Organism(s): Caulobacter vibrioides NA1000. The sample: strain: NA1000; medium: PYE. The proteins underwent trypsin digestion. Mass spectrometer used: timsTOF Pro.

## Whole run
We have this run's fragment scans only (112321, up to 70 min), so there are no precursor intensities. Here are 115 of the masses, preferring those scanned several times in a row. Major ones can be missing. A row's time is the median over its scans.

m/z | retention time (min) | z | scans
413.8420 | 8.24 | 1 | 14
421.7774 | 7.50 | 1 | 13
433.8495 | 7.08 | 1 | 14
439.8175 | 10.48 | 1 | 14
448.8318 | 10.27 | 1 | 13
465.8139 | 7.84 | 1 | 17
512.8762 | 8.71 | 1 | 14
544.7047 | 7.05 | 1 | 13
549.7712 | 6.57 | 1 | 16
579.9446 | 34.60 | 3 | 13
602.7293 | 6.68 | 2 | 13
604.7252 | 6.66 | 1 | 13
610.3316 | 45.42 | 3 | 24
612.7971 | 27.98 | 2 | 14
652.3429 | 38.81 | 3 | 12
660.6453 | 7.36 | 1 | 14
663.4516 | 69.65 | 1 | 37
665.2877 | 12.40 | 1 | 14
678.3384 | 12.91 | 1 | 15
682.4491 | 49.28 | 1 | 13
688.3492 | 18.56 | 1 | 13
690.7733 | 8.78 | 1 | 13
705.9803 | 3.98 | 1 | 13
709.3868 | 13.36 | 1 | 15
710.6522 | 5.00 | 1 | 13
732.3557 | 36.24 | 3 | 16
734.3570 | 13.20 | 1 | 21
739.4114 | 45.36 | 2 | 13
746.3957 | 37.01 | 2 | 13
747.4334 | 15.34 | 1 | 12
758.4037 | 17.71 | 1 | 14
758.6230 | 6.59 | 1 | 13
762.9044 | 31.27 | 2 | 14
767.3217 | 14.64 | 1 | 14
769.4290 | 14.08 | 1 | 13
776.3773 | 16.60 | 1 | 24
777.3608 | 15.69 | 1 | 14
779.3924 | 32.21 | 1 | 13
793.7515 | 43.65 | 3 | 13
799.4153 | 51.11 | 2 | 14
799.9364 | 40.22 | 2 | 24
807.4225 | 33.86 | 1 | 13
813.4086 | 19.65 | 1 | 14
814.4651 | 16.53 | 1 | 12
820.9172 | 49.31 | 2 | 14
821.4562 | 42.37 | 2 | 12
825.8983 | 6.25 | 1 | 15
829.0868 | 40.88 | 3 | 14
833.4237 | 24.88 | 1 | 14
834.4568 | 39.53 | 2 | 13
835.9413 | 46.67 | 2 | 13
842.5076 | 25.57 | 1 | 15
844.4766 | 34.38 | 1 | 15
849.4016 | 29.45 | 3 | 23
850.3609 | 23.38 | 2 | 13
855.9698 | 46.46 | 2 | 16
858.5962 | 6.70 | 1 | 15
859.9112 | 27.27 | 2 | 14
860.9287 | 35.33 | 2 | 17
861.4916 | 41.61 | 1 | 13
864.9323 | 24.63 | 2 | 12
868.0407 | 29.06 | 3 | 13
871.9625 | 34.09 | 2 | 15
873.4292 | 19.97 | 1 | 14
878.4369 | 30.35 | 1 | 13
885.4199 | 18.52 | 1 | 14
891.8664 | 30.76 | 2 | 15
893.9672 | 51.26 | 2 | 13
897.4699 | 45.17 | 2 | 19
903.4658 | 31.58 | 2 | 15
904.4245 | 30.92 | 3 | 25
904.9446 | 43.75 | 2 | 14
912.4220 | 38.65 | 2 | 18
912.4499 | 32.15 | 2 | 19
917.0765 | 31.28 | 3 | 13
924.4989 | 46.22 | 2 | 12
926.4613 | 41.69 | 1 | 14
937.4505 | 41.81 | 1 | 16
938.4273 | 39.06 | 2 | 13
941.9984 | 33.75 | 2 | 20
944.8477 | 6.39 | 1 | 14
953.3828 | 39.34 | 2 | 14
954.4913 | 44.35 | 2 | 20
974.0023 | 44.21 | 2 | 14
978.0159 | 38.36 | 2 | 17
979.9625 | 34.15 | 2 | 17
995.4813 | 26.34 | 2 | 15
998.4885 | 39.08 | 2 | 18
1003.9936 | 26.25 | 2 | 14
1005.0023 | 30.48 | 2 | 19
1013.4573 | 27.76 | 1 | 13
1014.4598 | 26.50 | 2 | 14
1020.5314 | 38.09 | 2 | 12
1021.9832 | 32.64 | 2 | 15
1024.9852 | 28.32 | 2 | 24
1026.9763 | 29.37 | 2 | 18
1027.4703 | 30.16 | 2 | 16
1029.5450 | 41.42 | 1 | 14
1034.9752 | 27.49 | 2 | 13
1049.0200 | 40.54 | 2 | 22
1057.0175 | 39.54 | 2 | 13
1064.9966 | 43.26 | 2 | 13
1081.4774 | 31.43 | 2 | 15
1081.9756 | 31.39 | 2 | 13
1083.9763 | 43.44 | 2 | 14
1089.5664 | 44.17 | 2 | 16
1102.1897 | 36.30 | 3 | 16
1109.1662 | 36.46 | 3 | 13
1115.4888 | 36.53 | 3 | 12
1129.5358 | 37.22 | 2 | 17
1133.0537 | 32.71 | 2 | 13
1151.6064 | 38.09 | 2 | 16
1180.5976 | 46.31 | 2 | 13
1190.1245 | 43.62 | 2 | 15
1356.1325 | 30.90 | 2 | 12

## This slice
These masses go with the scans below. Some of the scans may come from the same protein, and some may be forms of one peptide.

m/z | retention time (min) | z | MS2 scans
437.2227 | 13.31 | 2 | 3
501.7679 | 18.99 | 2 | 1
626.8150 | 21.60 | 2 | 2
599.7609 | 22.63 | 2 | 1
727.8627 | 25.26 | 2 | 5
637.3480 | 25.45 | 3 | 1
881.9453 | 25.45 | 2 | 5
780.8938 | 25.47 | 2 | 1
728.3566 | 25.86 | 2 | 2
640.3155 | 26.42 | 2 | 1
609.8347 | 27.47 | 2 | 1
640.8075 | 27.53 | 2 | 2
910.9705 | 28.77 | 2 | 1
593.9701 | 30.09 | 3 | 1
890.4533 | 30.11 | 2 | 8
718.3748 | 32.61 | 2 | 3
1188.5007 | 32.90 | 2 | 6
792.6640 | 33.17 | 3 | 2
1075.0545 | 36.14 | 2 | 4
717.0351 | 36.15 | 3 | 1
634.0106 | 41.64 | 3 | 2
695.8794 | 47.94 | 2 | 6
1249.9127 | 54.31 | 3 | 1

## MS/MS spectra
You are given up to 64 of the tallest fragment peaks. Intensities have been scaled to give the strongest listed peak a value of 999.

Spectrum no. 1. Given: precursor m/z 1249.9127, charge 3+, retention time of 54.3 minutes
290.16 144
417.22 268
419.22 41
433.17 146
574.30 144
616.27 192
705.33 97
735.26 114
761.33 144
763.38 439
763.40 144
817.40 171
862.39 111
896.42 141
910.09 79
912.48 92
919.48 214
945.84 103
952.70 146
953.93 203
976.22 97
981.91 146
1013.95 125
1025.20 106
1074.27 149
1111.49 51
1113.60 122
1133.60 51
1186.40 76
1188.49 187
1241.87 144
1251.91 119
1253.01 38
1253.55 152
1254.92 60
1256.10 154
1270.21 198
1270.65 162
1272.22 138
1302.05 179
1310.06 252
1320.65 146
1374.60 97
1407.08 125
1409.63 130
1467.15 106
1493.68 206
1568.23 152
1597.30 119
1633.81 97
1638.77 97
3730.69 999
Fragment matches: y7 = 763.38 | y4 = 417.22 | y9 = 919.48 | y23^2+ = 1188.49 | b9 = 817.40 | y11^2+ = 574.30 | y27^2+ = 1409.63 | b12-NH3 = 1113.60 | y17^2+ = 862.39 | b16-NH3 = 1633.81 | b10-H2O = 912.48 | y24^2+ = 1253.01
Leading candidate: TGALTNSATISLLEDYTASDSDSDGDLDGVFAQGANR
P(correct): 0.90

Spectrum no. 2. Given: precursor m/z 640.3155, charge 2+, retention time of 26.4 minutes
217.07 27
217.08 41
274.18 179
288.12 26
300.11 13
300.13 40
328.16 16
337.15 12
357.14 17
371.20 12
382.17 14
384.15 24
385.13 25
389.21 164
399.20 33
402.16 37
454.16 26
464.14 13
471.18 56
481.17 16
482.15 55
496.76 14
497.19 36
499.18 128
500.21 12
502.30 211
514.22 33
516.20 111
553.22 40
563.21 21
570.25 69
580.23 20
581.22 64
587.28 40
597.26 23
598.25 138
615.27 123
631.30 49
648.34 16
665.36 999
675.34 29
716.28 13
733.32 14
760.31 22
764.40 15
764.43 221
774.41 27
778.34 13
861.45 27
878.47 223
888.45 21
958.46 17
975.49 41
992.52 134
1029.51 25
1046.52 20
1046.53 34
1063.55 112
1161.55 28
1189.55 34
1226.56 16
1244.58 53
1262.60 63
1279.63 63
Fragment matches: y5 = 665.36 | y7 = 878.47 | y6 = 764.43 | y4 = 502.30 | y2 = 274.18 | y3 = 389.21 | b6-NH3 = 598.25 | y8 = 992.52 | b5-NH3 = 499.18 | b6 = 615.27 | y9 = 1063.55 | b5 = 516.20 | prec = 1279.63 | prec-H2O^2+ = 631.30 | b2 = 217.08 | y8-NH3 = 975.49 | internal-ANN = 300.13 | a6 = 587.28 | b4 = 402.16 | internal-ANNV = 399.20 | y10-NH3 = 1161.55 | y7-NH3 = 861.45 | b3 = 288.12 | b4-NH3 = 385.13 | b4-H2O = 384.15 | b6-H2O = 597.26 | b7-H2O = 760.31 | y9-NH3 = 1046.52 | y5-NH3 = 648.34 | internal-NNV = 328.16 | y8^2+ = 496.76 | b7 = 778.34 | y3-H2O = 371.20
Leading candidate: TDANNVYIDVR
P(correct): 0.99

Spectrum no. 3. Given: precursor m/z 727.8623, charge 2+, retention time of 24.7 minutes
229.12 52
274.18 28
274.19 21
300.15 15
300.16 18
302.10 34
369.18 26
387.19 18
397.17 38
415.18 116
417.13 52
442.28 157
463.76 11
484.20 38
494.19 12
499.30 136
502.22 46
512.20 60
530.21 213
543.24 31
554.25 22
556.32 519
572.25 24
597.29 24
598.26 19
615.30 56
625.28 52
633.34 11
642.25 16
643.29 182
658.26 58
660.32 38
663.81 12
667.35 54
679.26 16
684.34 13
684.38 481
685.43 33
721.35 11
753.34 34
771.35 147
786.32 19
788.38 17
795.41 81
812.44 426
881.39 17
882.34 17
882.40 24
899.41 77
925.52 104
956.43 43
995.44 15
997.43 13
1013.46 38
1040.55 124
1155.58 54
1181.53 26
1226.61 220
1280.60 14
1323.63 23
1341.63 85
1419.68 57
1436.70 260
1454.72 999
Fragment matches: prec = 1454.72 | y6 = 556.32 | y7 = 684.38 | y8 = 812.44 | y12 = 1226.61 | b5 = 530.21 | b6 = 643.29 | y4 = 442.28 | b7 = 771.35 | y5 = 499.30 | y10 = 1040.55 | b4 = 415.18 | y9 = 925.52 | y13 = 1341.63 | y8-NH3 = 795.41 | b8 = 899.41 | b5-H2O = 512.20 | a6 = 615.30 | y7-NH3 = 667.35 | y11 = 1155.58 | internal-DADD = 417.13 | b2 = 229.12 | b6-H2O = 625.28 | a5 = 502.22 | b9 = 956.43 | b4-H2O = 397.17 | b10 = 1013.46 | internal-DAD = 302.10 | b7-H2O = 753.34 | b12 = 1181.53 | y13-H2O = 1323.63 | y2 = 274.19 | b3 = 300.16 | a4 = 387.19 | b8-H2O = 881.39 | b10-H2O = 995.44 | b13 = 1280.60
Leading candidate: LDADDLQQGGPAVR
P(correct): 0.99

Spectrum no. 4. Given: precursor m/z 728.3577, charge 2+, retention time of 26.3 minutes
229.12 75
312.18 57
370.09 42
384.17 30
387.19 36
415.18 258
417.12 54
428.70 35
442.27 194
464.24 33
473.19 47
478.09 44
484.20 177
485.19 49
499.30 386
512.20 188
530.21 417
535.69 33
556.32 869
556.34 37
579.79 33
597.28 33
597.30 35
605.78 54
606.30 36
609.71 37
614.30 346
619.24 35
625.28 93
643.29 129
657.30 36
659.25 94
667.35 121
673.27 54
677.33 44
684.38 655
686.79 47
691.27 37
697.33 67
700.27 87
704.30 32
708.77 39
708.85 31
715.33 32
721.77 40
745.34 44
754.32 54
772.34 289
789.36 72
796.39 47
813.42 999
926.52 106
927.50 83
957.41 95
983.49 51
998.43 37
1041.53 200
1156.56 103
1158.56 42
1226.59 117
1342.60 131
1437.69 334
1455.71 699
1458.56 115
Relative to scan 3, this peptide measures about 0.99 Da heavier. The peaks in common include scan 3's b2, b4, b5, b6, y4, y5, y6 and y7. Shifted by that mass: scan 3's b7 to 772.34, b9 to 957.41, y8 to 813.42, y9 to 926.52, y10 to 1041.53.
Fragment matches: y8 = 813.42 | y6 = 556.32 | prec = 1455.71 | y7 = 684.38 | b5 = 530.21 | y5 = 499.30 | y12^2+ = 614.30 | b7 = 772.34 | b4 = 415.18 | y10 = 1041.53 | y4 = 442.27 | b5-H2O = 512.20 | b6 = 643.29 | y7-NH3 = 667.35 | y9 = 926.52 | y11 = 1156.56 | b9 = 957.41 | b6-H2O = 625.28 | b2 = 229.12 | b7-H2O = 754.32 | internal-DADD = 417.12 | y12-NH3^2+ = 605.78 | y8-NH3 = 796.39 | a4 = 387.19
Leading candidate: LDADDLQ[Deamidated]QGGPAVR
P(correct): 0.99

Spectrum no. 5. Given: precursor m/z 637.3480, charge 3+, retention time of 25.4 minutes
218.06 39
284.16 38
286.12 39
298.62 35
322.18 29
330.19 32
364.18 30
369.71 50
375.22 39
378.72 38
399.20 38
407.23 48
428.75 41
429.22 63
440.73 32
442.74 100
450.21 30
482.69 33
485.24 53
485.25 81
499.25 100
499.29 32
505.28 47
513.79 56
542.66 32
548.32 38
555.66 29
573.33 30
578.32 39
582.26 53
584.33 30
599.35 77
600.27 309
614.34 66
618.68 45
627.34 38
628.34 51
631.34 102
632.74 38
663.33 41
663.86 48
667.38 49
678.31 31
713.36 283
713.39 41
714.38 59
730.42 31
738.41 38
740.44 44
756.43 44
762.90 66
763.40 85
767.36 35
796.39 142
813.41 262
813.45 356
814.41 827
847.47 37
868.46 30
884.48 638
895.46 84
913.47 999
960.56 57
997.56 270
Fragment matches: y8 = 913.47 | y7 = 814.41 | b10 = 884.48 | b9 = 813.45 | y5 = 600.27 | y6 = 713.36 | b11 = 997.56 | y7-H2O = 796.39 | prec-H2O^3+ = 631.34 | b10^2+ = 442.74 | internal-PTTAGA = 499.25 | y15^2+ M+1 = 763.40 | y8-H2O = 895.46 | y4 = 485.25 | b13^2+ = 599.35 | y15^2+ = 762.90 | y14^2+ = 714.38 | y9^2+ = 513.79 | y5-H2O = 582.26 | b8-H2O^2+ = 369.71 | b7-H2O = 667.38 | b9^2+ = 407.23 | y13^2+ = 663.86 | y9-NH3^2+ = 505.28 | b8 = 756.43 | b15^2+ = 713.39 | b8^2+ = 378.72 | b8-H2O = 738.41 | b6-NH3^2+ = 284.16 | y7-NH3^2+ = 399.20 | b11^2+ = 499.29 | b6 = 584.33
Leading candidate: GSIKPTTAGAIVTIDSNHK
P(correct): 0.99

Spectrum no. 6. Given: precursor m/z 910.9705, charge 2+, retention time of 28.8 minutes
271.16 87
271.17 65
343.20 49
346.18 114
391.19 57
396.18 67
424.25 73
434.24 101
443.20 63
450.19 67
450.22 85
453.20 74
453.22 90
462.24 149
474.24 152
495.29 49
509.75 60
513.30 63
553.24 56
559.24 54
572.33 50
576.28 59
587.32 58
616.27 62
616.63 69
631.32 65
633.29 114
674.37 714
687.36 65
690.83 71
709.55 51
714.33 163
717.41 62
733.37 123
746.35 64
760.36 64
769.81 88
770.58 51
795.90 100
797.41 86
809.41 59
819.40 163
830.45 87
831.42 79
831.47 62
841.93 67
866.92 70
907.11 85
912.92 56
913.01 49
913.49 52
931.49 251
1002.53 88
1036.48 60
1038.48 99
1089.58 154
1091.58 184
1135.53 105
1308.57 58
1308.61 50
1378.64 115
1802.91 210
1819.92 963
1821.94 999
Fragment matches: y8 = 674.37 | y11 = 931.49 | b9 = 819.40 | y13 = 1089.58 | y6 = 474.24 | b5 = 462.24 | y4 = 346.18 | b7 = 633.29 | a5 = 434.24 | y12 = 1002.53 | y10 = 830.45 | y19-NH3^2+ = 831.42 | y20-NH3^2+ = 866.92 | b7-NH3 = 616.27 | b6 = 576.28 | y7 = 587.32 | b6-NH3 = 559.24 | y11-H2O = 913.49
Leading candidate: AAGVYNGVSATGVSIGAGGGR
P(correct): 0.99

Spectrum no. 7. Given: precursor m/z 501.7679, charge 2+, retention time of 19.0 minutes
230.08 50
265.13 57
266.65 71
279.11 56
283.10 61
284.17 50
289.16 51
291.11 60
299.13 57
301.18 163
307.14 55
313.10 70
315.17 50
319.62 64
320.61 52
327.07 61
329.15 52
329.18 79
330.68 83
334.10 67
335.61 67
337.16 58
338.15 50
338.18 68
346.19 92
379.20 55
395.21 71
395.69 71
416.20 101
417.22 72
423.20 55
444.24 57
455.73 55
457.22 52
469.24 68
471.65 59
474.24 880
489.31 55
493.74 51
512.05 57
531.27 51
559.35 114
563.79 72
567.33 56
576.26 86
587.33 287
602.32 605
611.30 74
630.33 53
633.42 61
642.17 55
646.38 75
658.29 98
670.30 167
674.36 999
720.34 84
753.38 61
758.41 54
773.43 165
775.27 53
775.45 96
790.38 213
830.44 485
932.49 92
Against scan 6, the neutral mass is about 818.41 Da lighter. Recurring here: scan 6's y4, y6, y7, y8 and y10.
Fragment matches: y8 = 674.36 | y6 = 474.24 | y10 = 830.44 | y7 = 587.33 | y9 = 773.43 | a4 = 301.18 | y4 = 346.19 | b4 = 329.18 | y5 = 417.22 | b10-H2O = 753.38 | y4-NH3 = 329.15 | y6-NH3 = 457.22 | y3 = 289.16
Leading candidate: ATGVSIGAGGGR
P(correct): 0.99

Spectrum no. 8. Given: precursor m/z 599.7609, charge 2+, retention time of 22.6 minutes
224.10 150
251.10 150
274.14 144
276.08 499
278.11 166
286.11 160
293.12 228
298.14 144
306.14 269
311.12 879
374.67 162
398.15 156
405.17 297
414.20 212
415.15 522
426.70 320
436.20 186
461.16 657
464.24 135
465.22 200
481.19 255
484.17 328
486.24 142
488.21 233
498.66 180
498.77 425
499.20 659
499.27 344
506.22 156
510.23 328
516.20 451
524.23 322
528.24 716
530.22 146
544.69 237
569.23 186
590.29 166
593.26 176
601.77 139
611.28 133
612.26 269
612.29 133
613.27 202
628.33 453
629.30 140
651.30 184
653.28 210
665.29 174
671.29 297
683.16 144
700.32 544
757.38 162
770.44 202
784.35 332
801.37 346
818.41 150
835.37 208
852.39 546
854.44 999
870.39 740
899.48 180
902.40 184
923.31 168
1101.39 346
Fragment matches: y2 = 311.12 | b9-H2O = 870.39 | b5 = 528.24 | y4 = 499.20 | b7 = 700.32 | b4 = 415.15 | b8 = 801.37 | b8-NH3 = 784.35 | b5-H2O = 510.23 | y6 = 671.29 | b6-NH3 = 612.26 | y4-H2O = 481.19 | y2-H2O = 293.12 | internal-DGQI = 414.20 | y6-H2O = 653.28 | y3 = 398.15 | internal-TAT = 274.14 | b6 = 629.30 | b6-H2O = 611.28
Leading candidate: NDGQITATSYE
P(correct): 0.99

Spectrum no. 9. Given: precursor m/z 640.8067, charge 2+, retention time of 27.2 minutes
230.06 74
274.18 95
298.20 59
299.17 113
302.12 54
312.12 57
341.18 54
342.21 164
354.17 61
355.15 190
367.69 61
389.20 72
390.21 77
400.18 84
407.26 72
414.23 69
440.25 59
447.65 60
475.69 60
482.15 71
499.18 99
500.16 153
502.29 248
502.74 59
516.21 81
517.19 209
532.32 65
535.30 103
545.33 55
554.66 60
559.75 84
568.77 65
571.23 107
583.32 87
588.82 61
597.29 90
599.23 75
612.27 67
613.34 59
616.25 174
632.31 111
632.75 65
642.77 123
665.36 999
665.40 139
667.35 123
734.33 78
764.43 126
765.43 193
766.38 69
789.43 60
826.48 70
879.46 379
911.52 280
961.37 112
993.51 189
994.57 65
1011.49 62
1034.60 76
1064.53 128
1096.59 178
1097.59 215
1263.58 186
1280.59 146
Compared with scan 2, the neutral mass is about 0.98 Da heavier. The peaks in common include that scan's y2, y4, y5 and y6. Shifted by that mass: that scan's b5 to 517.19, b6 to 616.25, y7 to 879.46, y8 to 993.51, y9 to 1064.53.
Fragment matches: y5 = 665.36 | y7 = 879.46 | y4 = 502.29 | b5 = 517.19 | y8 = 993.51 | b6 = 616.25 | b5-NH3 = 500.16 | y9 = 1064.53 | y6 = 764.43 | prec-NH3^2+ = 632.31 | b5-H2O = 499.18 | y2 = 274.18 | internal-ANN[Deamidated]V = 400.18 | b6-NH3 = 599.23
Leading candidate: TDANN[Deamidated]VYIDVR
P(correct): 0.95

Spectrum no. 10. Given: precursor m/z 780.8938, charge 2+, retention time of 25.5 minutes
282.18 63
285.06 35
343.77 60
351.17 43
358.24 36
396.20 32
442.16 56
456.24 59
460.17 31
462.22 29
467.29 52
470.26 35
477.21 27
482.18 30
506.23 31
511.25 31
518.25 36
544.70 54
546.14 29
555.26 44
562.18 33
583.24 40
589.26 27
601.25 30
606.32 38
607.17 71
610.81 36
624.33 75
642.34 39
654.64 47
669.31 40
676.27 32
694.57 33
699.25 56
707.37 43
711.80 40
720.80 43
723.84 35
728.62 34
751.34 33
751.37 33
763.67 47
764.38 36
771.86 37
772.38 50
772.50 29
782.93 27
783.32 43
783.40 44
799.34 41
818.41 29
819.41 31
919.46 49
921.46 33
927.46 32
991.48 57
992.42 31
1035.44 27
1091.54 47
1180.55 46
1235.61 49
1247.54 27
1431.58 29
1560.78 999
Fragment matches: b7-H2O = 624.33 | b3 = 282.18 | prec-NH3^2+ = 772.38 | y9 = 919.46 | y11 = 1091.54 | b7 = 642.34 | y4 = 518.25 | b5 = 470.26 | y15-NH3^2+ = 723.84 | y8 = 818.41
Leading candidate: PIATSTATGTAADDIR
P(correct): 0.60

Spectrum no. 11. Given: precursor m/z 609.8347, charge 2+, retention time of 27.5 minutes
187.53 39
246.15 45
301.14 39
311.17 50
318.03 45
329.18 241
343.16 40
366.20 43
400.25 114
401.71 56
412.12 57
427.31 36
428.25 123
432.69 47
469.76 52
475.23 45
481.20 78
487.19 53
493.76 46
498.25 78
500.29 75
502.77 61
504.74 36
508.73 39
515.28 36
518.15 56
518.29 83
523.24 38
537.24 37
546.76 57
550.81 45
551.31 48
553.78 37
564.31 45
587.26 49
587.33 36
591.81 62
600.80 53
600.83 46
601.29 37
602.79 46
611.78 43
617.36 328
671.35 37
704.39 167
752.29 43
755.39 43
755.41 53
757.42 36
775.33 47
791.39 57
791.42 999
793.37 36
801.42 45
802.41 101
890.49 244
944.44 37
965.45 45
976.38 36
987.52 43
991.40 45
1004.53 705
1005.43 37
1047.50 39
Fragment matches: y8 = 791.42 | y10 = 1004.53 | y6 = 617.36 | y9 = 890.49 | b3 = 329.18 | y7 = 704.39 | b4 = 428.25 | y5 = 518.29 | b5-NH3 = 498.25 | y10^2+ = 502.77 | b3-H2O = 311.17 | y11-NH3^2+ M+1 = 551.31 | y10-H2O^2+ = 493.76 | prec-H2O^2+ = 600.83 | y11-NH3^2+ = 550.81 | y10-NH3 = 987.52 | b5 = 515.28
Leading candidate: TINVSSVNLGSK
P(correct): 0.99

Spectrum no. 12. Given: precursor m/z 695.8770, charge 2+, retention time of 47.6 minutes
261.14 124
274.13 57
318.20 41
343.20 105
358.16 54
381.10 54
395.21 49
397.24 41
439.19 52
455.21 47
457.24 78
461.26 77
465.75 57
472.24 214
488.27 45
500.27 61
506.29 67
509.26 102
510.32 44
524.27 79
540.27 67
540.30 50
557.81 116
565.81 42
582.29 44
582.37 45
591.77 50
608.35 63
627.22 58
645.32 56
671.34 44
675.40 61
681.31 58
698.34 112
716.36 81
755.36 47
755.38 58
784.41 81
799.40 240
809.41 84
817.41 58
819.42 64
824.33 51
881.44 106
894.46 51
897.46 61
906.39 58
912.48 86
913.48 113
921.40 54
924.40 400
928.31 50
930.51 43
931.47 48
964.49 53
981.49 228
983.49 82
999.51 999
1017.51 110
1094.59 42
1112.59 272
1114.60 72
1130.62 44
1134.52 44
Fragment matches: b11-H2O = 999.51 | b12-H2O = 1112.59 | b9-H2O = 799.40 | y2 = 261.14 | b8-H2O = 698.34 | b11 = 1017.51 | b4 = 343.20 | b10-H2O = 912.48 | b8 = 716.36 | y4 = 461.26 | y6 = 675.40 | b9 = 817.41 | b7 = 645.32
Leading candidate: TGALTNSATISLLE
P(correct): 0.99

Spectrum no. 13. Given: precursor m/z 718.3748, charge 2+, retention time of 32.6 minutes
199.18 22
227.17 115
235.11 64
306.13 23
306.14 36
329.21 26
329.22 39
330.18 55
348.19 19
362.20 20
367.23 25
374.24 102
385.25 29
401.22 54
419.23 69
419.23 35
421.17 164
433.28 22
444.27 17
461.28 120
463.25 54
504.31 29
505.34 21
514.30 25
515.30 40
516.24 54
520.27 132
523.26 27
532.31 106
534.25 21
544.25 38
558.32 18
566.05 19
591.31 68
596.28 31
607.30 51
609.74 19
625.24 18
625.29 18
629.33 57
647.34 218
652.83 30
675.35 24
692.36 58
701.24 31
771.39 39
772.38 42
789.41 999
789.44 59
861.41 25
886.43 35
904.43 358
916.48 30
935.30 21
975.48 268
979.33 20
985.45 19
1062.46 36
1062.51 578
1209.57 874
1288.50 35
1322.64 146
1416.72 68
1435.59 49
Fragment matches: y8 = 789.41 | y12 = 1209.57 | y11 = 1062.51 | y9 = 904.43 | y10 = 975.48 | b6 = 647.34 | internal-FSAD = 421.17 | y13 = 1322.64 | y5 = 520.27 | b4 = 461.28 | b2 = 227.17 | b5 = 532.31 | b3 = 374.24 | internal-LFSA = 419.23 | y6 = 591.31 | internal-FS = 235.11 | y7 = 692.36 | b6-H2O = 629.33 | internal-LFS-H2O = 330.18 | y4 = 463.25 | y8-NH3 = 772.38 | y8-H2O = 771.39 | internal-FSA = 306.14 | y9-H2O = 886.43 | y12-H2O^2+ = 596.28 | b9 = 916.48 | y13-H2O^2+ = 652.83 | a5 = 504.31 | b5-H2O = 514.30 | a4 = 433.28 | a2 = 199.18 | y3 = 362.20 | internal-LFS = 348.19
Leading candidate: LLFSADPTAGTNTK
P(correct): 0.99

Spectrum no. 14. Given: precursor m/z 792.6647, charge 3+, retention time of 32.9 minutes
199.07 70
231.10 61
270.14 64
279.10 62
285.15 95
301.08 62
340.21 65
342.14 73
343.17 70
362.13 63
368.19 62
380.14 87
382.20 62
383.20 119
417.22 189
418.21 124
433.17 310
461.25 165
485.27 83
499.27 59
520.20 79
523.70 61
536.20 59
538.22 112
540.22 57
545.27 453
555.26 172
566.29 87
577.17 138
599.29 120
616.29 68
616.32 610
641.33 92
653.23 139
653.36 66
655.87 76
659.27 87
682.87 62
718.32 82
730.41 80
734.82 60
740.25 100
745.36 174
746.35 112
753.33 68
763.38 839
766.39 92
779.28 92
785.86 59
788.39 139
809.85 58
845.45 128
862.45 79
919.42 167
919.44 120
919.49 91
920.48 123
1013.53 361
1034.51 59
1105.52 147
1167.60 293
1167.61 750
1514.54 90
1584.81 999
Relative to scan 1, this peptide measures about 1371.74 Da lighter. Shared peaks include scan 1's y4, y7 and y9.
Fragment matches: y7 = 763.38 | y6 = 616.32 | y5 = 545.27 | b4-H2O = 433.17 | y4 = 417.22 | b6 = 653.23 | y6-NH3 = 599.29 | b5 = 538.22 | y7-NH3 = 746.35 | y9 = 919.49 | b15 = 1514.54 | b3 = 380.14 | b5-H2O = 520.20 | y8 = 862.45 | y3-NH3 = 343.17 | b3-H2O = 362.13 | b2 = 279.10 | y7^2+ = 382.20 | y10 = 1034.51 | y16-H2O^2+ = 809.85
Leading candidate: DYTASDSDSDGDLDGVFAQGANR
P(correct): 0.99

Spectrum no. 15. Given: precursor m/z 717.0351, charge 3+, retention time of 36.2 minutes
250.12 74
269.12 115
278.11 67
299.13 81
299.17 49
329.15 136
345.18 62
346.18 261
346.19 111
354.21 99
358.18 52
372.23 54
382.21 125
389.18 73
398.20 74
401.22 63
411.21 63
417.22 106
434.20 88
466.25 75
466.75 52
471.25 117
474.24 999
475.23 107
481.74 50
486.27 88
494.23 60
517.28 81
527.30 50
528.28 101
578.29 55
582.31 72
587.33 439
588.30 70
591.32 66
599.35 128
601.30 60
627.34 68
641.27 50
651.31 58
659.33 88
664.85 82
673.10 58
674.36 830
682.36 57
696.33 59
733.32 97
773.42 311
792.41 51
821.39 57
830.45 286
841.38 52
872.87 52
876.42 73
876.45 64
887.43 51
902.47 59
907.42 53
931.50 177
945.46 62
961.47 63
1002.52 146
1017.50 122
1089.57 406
Against scan 6, this peptide measures about 328.16 Da heavier. The peaks in common include scan 6's y4, y6, y7, y8, y10, y11, y12 and y13. Moved by the same mass: that scan's b7 to 961.47 (b11 here).
Fragment matches: y6 = 474.24 | y8 = 674.36 | y7 = 587.33 | y13 = 1089.57 | y9 = 773.42 | y10 = 830.45 | y11 = 931.50 | y12 = 1002.52 | y4-NH3 = 329.15 | a8 = 599.35 | b5-H2O = 382.21 | b6 = 471.25 | y4 = 346.19 | y5 = 417.22 | b7 = 528.28 | internal-GVYN = 434.20 | y11^2+ = 466.25 | b8 = 627.34 | b11 = 961.47 | b10-NH3 = 887.43
Leading candidate: GAISAAGVYNGVSATGVSIGAGGGR
P(correct): 0.99

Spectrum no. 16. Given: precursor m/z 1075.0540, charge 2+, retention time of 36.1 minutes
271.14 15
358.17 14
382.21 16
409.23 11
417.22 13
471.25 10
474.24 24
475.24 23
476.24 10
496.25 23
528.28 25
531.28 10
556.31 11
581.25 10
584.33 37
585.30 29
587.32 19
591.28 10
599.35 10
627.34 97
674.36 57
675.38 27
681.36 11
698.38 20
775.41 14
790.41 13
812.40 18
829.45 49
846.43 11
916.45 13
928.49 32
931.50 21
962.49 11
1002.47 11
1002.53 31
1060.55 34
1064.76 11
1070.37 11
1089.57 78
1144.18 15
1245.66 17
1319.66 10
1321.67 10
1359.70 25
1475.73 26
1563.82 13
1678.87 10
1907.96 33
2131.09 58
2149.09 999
The same neutral mass as scan 15, in a different charge state and at about the same time. The peaks in common include that scan's b8, y5, y6, y7, y8, y11, y12 and y13.
Fragment matches: prec = 2149.09 | b8 = 627.34 | y13 = 1089.57 | y8 = 674.36 | b12 = 1060.55 | y22 = 1907.96 | y12 = 1002.53 | b17 = 1475.73 | y16 = 1359.70 | b7 = 528.28 | y6 = 474.24 | y11 = 931.50 | y7 = 587.32 | y15 = 1245.66 | b5-H2O = 382.21 | internal-NGV = 271.14 | y5 = 417.22 | b9 = 790.41 | b6 = 471.25 | b15 = 1319.66 | a8 = 599.35 | y19 = 1678.87
Leading candidate: GAISAAGVYNGVSATGVSIGAGGGR
P(correct): 0.99

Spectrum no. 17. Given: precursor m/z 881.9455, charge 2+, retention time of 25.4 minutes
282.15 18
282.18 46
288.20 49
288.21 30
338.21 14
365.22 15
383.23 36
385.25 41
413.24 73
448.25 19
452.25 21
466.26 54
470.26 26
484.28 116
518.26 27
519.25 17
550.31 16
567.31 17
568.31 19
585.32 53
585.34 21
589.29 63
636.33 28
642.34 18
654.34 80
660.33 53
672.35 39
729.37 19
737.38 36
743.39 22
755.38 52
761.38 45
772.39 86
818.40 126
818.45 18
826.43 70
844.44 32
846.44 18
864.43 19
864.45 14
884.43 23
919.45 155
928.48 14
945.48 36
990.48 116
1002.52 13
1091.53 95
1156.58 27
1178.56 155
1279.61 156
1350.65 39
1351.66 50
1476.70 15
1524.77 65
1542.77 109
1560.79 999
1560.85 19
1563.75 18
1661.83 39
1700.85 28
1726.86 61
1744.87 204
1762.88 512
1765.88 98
Fragment matches: y16 = 1560.79 | prec = 1762.88 | y13 = 1279.61 | y12 = 1178.56 | y9 = 919.45 | y8 = 818.40 | y10 = 990.48 | b5 = 484.28 | y16-H2O = 1542.77 | y11 = 1091.53 | y16-NH3^2+ = 772.39 | b7-H2O = 654.34 | b4 = 413.24 | b9-H2O = 826.43 | y5 = 589.29 | b5-H2O = 466.26 | b6 = 585.32 | y6 = 660.33 | y14 M+1 = 1351.66 | y2 = 288.20 | y7 = 761.38 | y17 = 1661.83 | y14 = 1350.65 | b7 = 672.35 | b10 = 945.48 | internal-TPIA = 383.23 | b9 = 844.44 | b13-H2O = 1156.58 | y4 = 518.26 | internal-PIATS = 470.26 | b3-H2O = 282.15 | b6-H2O = 567.31 | b11 = 1002.52
Leading candidate: TTPIATSTATGTAADDIR
P(correct): 0.99

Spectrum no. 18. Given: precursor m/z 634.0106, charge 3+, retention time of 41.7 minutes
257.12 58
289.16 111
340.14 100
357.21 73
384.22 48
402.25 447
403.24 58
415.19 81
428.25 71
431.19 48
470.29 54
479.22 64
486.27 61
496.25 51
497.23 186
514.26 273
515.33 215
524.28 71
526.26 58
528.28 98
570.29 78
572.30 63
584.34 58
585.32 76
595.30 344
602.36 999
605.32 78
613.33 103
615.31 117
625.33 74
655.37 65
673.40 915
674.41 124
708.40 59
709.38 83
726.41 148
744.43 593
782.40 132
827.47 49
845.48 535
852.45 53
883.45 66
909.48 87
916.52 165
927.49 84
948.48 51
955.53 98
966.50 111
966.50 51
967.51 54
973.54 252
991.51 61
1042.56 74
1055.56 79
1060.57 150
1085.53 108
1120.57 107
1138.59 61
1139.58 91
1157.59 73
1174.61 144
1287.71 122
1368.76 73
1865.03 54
Fragment matches: y5 = 602.36 | y6 = 673.40 | y7 = 744.43 | y8 = 845.48 | y3 = 402.25 | b6 = 514.26 | y10 = 973.54 | y4 = 515.33 | b6-NH3 = 497.23 | y9 = 916.52 | y11 = 1060.57 | b8 = 726.41 | y12 = 1174.61 | y13 = 1287.71 | y2 = 289.16 | b7 = 613.33 | y10-H2O = 955.53 | b10-H2O = 909.48 | b10 = 927.49 | b8-NH3 = 709.38 | b5 = 415.19 | y11-H2O = 1042.56 | y12-NH3 = 1157.59 | internal-TGVV = 357.21 | y14-H2O = 1368.76 | internal-SILN = 428.25 | b13-H2O = 1138.59 | a6 = 486.27 | b8-H2O = 708.40 | b3 = 257.12 | b11-H2O M+1 = 967.51 | b6-H2O = 496.25 | b11-H2O = 966.50 | y8-H2O = 827.47
Leading candidate: ANATGVVLNSGATAASILNR
P(correct): 0.99

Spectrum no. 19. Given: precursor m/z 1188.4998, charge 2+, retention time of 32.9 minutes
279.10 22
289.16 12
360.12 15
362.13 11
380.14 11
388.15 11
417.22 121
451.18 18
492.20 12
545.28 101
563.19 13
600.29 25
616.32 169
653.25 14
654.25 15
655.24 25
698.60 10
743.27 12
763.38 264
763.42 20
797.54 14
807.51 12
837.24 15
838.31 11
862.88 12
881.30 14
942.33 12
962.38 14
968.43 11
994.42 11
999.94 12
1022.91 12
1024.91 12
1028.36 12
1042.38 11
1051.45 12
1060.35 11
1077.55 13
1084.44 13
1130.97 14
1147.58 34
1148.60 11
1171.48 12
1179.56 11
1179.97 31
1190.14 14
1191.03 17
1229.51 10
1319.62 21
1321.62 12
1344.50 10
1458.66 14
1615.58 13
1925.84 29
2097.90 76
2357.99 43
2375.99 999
Same neutral mass as scan 14, at another charge and at about the same time. Shared peaks include that scan's b2, b3, y4, y5, y6 and y7.
Fragment matches: prec = 2375.99 | y7 = 763.38 | y6 = 616.32 | y4 = 417.22 | y5 = 545.28 | y21 = 2097.90 | y11 = 1147.58 | prec-NH3^2+ = 1179.97 | y19 = 1925.84 | b2 = 279.10 | y13 = 1319.62 | b4 = 451.18 | y22^2+ = 1130.97 | b6 = 653.25 | y2 = 289.16 | b9 = 942.33 | b3-H2O = 362.13 | b3 = 380.14
Leading candidate: DYTASDSDSDGDLDGVFAQGANR
P(correct): 0.99

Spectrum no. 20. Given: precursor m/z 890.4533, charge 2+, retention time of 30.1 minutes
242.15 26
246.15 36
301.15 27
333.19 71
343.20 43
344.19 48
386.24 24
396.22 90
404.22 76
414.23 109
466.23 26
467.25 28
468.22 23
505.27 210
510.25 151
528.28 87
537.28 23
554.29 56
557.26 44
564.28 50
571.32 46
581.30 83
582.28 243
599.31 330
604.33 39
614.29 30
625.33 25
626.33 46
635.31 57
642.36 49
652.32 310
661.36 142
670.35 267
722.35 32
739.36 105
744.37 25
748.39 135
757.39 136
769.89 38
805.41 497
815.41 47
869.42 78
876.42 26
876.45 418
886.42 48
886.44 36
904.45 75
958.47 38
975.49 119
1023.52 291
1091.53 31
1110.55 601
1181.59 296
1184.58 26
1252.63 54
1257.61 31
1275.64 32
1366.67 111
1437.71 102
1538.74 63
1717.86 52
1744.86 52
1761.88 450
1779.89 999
Fragment matches: prec = 1779.89 | y12 = 1110.55 | y9 = 805.41 | y10 = 876.45 | b7 = 599.31 | y13 = 1181.59 | y11 = 1023.52 | b8 = 670.35 | b7-NH3 = 582.28 | y5 = 505.27 | y7 = 661.36 | b9 = 757.39 | y8 = 748.39 | b11 = 975.49 | y15 = 1366.67 | b5 = 414.23 | b9-H2O = 739.36 | y16 = 1437.71 | b5-H2O = 396.22 | b6 = 528.28 | b7-H2O = 581.30 | y4 = 404.22 | b10 = 904.45 | y3 = 333.19 | y17 = 1538.74 | y14 = 1252.63 | a8 = 642.36 | a7 = 571.32 | b4 = 343.20 | y6 = 604.33 | b11-NH3 = 958.47 | y17^2+ = 769.89 | b10-H2O = 886.44 | y2 = 246.15 | b15 = 1275.64 | b15-H2O = 1257.61 | internal-GSGV = 301.15 | b3 = 242.15
Leading candidate: GALTANAASFAGSGVTASAR
P(correct): 0.99

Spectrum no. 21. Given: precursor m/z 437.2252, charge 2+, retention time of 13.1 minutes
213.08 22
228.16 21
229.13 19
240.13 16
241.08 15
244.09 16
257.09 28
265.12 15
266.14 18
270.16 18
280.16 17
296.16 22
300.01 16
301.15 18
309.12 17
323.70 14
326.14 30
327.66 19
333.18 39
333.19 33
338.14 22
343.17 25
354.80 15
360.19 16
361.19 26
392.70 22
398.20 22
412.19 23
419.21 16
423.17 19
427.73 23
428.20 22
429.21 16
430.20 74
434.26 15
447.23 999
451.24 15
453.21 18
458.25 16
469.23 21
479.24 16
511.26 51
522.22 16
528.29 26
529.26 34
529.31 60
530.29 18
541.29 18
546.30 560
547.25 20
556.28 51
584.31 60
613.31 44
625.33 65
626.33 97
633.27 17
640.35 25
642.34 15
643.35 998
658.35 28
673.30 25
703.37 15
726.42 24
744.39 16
Fragment matches: y4 = 447.23 | y6 = 643.35 | y5 = 546.30 | y6-NH3 = 626.33 | y4-NH3 = 430.20 | y5-H2O = 528.29 | y3-NH3 = 343.17 | b2-H2O = 213.08 | internal-PVSN = 398.20 | internal-PVSNA = 469.23 | y2-NH3 = 229.13 | y4-H2O = 429.21 | y3 = 360.19 | y7 = 744.39
Leading candidate: ETPVSNAR
P(correct): 0.99

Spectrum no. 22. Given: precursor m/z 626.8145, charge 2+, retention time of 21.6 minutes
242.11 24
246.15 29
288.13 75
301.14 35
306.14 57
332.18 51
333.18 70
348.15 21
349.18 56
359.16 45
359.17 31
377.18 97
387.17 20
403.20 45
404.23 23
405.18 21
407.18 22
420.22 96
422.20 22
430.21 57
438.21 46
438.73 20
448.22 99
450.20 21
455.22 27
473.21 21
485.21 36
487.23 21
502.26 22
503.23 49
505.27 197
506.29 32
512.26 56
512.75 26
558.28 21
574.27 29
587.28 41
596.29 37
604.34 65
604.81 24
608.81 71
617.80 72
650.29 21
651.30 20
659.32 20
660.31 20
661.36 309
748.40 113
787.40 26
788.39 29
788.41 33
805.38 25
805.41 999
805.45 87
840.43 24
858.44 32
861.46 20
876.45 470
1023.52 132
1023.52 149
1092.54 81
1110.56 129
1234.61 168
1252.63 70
Compared with scan 20, the neutral mass is about 527.28 Da lighter. Recurring here: scan 20's y5, y6, y7, y8, y9, y10, y11 and y12. Moved by the same mass: that scan's b10 to 377.18 (b4 here), b11 to 448.22 (b5 here).
Fragment matches: y9 = 805.41 | y10 = 876.45 | y7 = 661.36 | y5 = 505.27 | y11 = 1023.52 | y12 = 1110.56 | y8 = 748.40 | b5 = 448.22 | b4 = 377.18 | a5 = 420.22 | y12-H2O = 1092.54 | internal-ASF-H2O = 288.13 | prec-H2O^2+ = 617.80 | prec = 1252.63 | y3 = 333.18 | y6 = 604.34 | internal-ASF = 306.14 | b5-H2O = 430.21 | y11^2+ = 512.26 | y10-H2O = 858.44 | b4-H2O = 359.17 | y9-NH3 = 788.39 | y2 = 246.15 | b7-H2O = 574.27 | y9-H2O = 787.40 | y4 = 404.23 | b6-H2O = 487.23 | y10^2+ = 438.73
Leading candidate: AASFAGSGVTASAR
P(correct): 0.99

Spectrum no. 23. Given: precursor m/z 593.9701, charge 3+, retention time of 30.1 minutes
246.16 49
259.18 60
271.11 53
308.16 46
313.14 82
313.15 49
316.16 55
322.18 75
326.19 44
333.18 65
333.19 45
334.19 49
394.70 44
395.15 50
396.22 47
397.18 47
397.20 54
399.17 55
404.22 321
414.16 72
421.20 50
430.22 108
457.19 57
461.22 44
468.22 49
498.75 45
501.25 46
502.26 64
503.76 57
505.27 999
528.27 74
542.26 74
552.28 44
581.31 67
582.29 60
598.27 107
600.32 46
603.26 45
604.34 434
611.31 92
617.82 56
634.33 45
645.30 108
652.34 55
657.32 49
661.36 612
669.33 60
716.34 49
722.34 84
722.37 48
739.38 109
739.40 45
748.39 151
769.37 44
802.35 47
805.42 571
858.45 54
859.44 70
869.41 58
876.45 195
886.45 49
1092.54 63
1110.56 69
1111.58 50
Same neutral mass as scan 20, in a different charge state and at about the same time. Recurring here: that scan's y4, y5, y6, y7, y8, y9, y10 and y12.
Fragment matches: y5 = 505.27 | y7 = 661.36 | y9 = 805.42 | y6 = 604.34 | y4 = 404.22 | y10 = 876.45 | y8 = 748.39 | b9-H2O = 739.38 | y10-NH3^2+ = 430.22 | y7-H2O^2+ = 322.18 | b6 = 528.27 | y10-NH3 = 859.44 | y12 = 1110.56 | b7-H2O = 581.31 | y12-H2O = 1092.54 | b7-NH3 = 582.29 | y14-H2O^2+ = 617.82 | y3-NH3 = 316.16 | b8-H2O = 652.34 | y10-H2O = 858.45 | b10-H2O = 886.45 | y2 = 246.16 | b5-H2O = 396.22 | y3 = 333.19 | y9-NH3^2+ = 394.70
Leading candidate: GALTANAASFAGSGVTASAR
P(correct): 0.99

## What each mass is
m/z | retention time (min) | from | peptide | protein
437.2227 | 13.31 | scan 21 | ETPVSNAR | Autotransporter protein (A0A0H3C5K7)
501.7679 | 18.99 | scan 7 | ATGVSIGAGGGR | Autotransporter protein (A0A0H3C5K7)
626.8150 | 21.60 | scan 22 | AASFAGSGVTASAR | Autotransporter protein (A0A0H3C5K7)
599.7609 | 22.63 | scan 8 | NDGQITATSYE | Autotransporter protein (A0A0H3C5K7)
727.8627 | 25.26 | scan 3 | LDADDLQQGGPAVR | Autotransporter protein (A0A0H3C5K7)
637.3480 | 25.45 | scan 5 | GSIKPTTAGAIVTIDSNHK | Autotransporter protein (A0A0H3C5K7)
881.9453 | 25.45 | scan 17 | TTPIATSTATGTAADDIR | Autotransporter protein (A0A0H3C5K7)
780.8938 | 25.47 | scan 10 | PIATSTATGTAADDIR (uncertain) | Autotransporter protein (A0A0H3C5K7), if the peptide is right
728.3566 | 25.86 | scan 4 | LDADDLQ[Deamidated]QGGPAVR | Autotransporter protein (A0A0H3C5K7)
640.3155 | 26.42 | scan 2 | TDANNVYIDVR | Autotransporter protein (A0A0H3C5K7)
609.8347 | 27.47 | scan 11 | TINVSSVNLGSK | Autotransporter protein (A0A0H3C5K7)
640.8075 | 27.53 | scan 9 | TDANN[Deamidated]VYIDVR | Autotransporter protein (A0A0H3C5K7)
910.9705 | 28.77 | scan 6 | AAGVYNGVSATGVSIGAGGGR | Autotransporter protein (A0A0H3C5K7)
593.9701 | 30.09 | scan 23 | GALTANAASFAGSGVTASAR | Autotransporter protein (A0A0H3C5K7)
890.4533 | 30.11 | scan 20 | GALTANAASFAGSGVTASAR | Autotransporter protein (A0A0H3C5K7)
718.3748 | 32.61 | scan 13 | LLFSADPTAGTNTK | Autotransporter protein (A0A0H3C5K7)
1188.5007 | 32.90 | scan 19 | DYTASDSDSDGDLDGVFAQGANR | Autotransporter protein (A0A0H3C5K7)
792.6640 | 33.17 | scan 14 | DYTASDSDSDGDLDGVFAQGANR | Autotransporter protein (A0A0H3C5K7)
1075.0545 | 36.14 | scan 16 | GAISAAGVYNGVSATGVSIGAGGGR | Autotransporter protein (A0A0H3C5K7)
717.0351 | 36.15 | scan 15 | GAISAAGVYNGVSATGVSIGAGGGR | Autotransporter protein (A0A0H3C5K7)
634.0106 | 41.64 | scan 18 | ANATGVVLNSGATAASILNR | Autotransporter protein (A0A0H3C5K7)
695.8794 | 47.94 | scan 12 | TGALTNSATISLLE | Autotransporter protein (A0A0H3C5K7)
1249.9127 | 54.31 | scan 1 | TGALTNSATISLLEDYTASDSDSDGDLDGVFAQGANR | Autotransporter protein (A0A0H3C5K7)

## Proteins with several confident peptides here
- Scans 1, 2, 3, 4, 5, 6, 7, 8, 9, 11, 12, 13, 14, 15, 16, 17, 18, 19, 20, 21, 22 and 23: 17 peptides of Autotransporter protein (CCNA_00290, A0A0H3C5K7). These scans cover residues 29-54, 59-77, 102-138, 259-272, 349-373, 383-433, 622-633, 636-649 and 709-719 of its 1085 residues. Scan 10 may belong here too.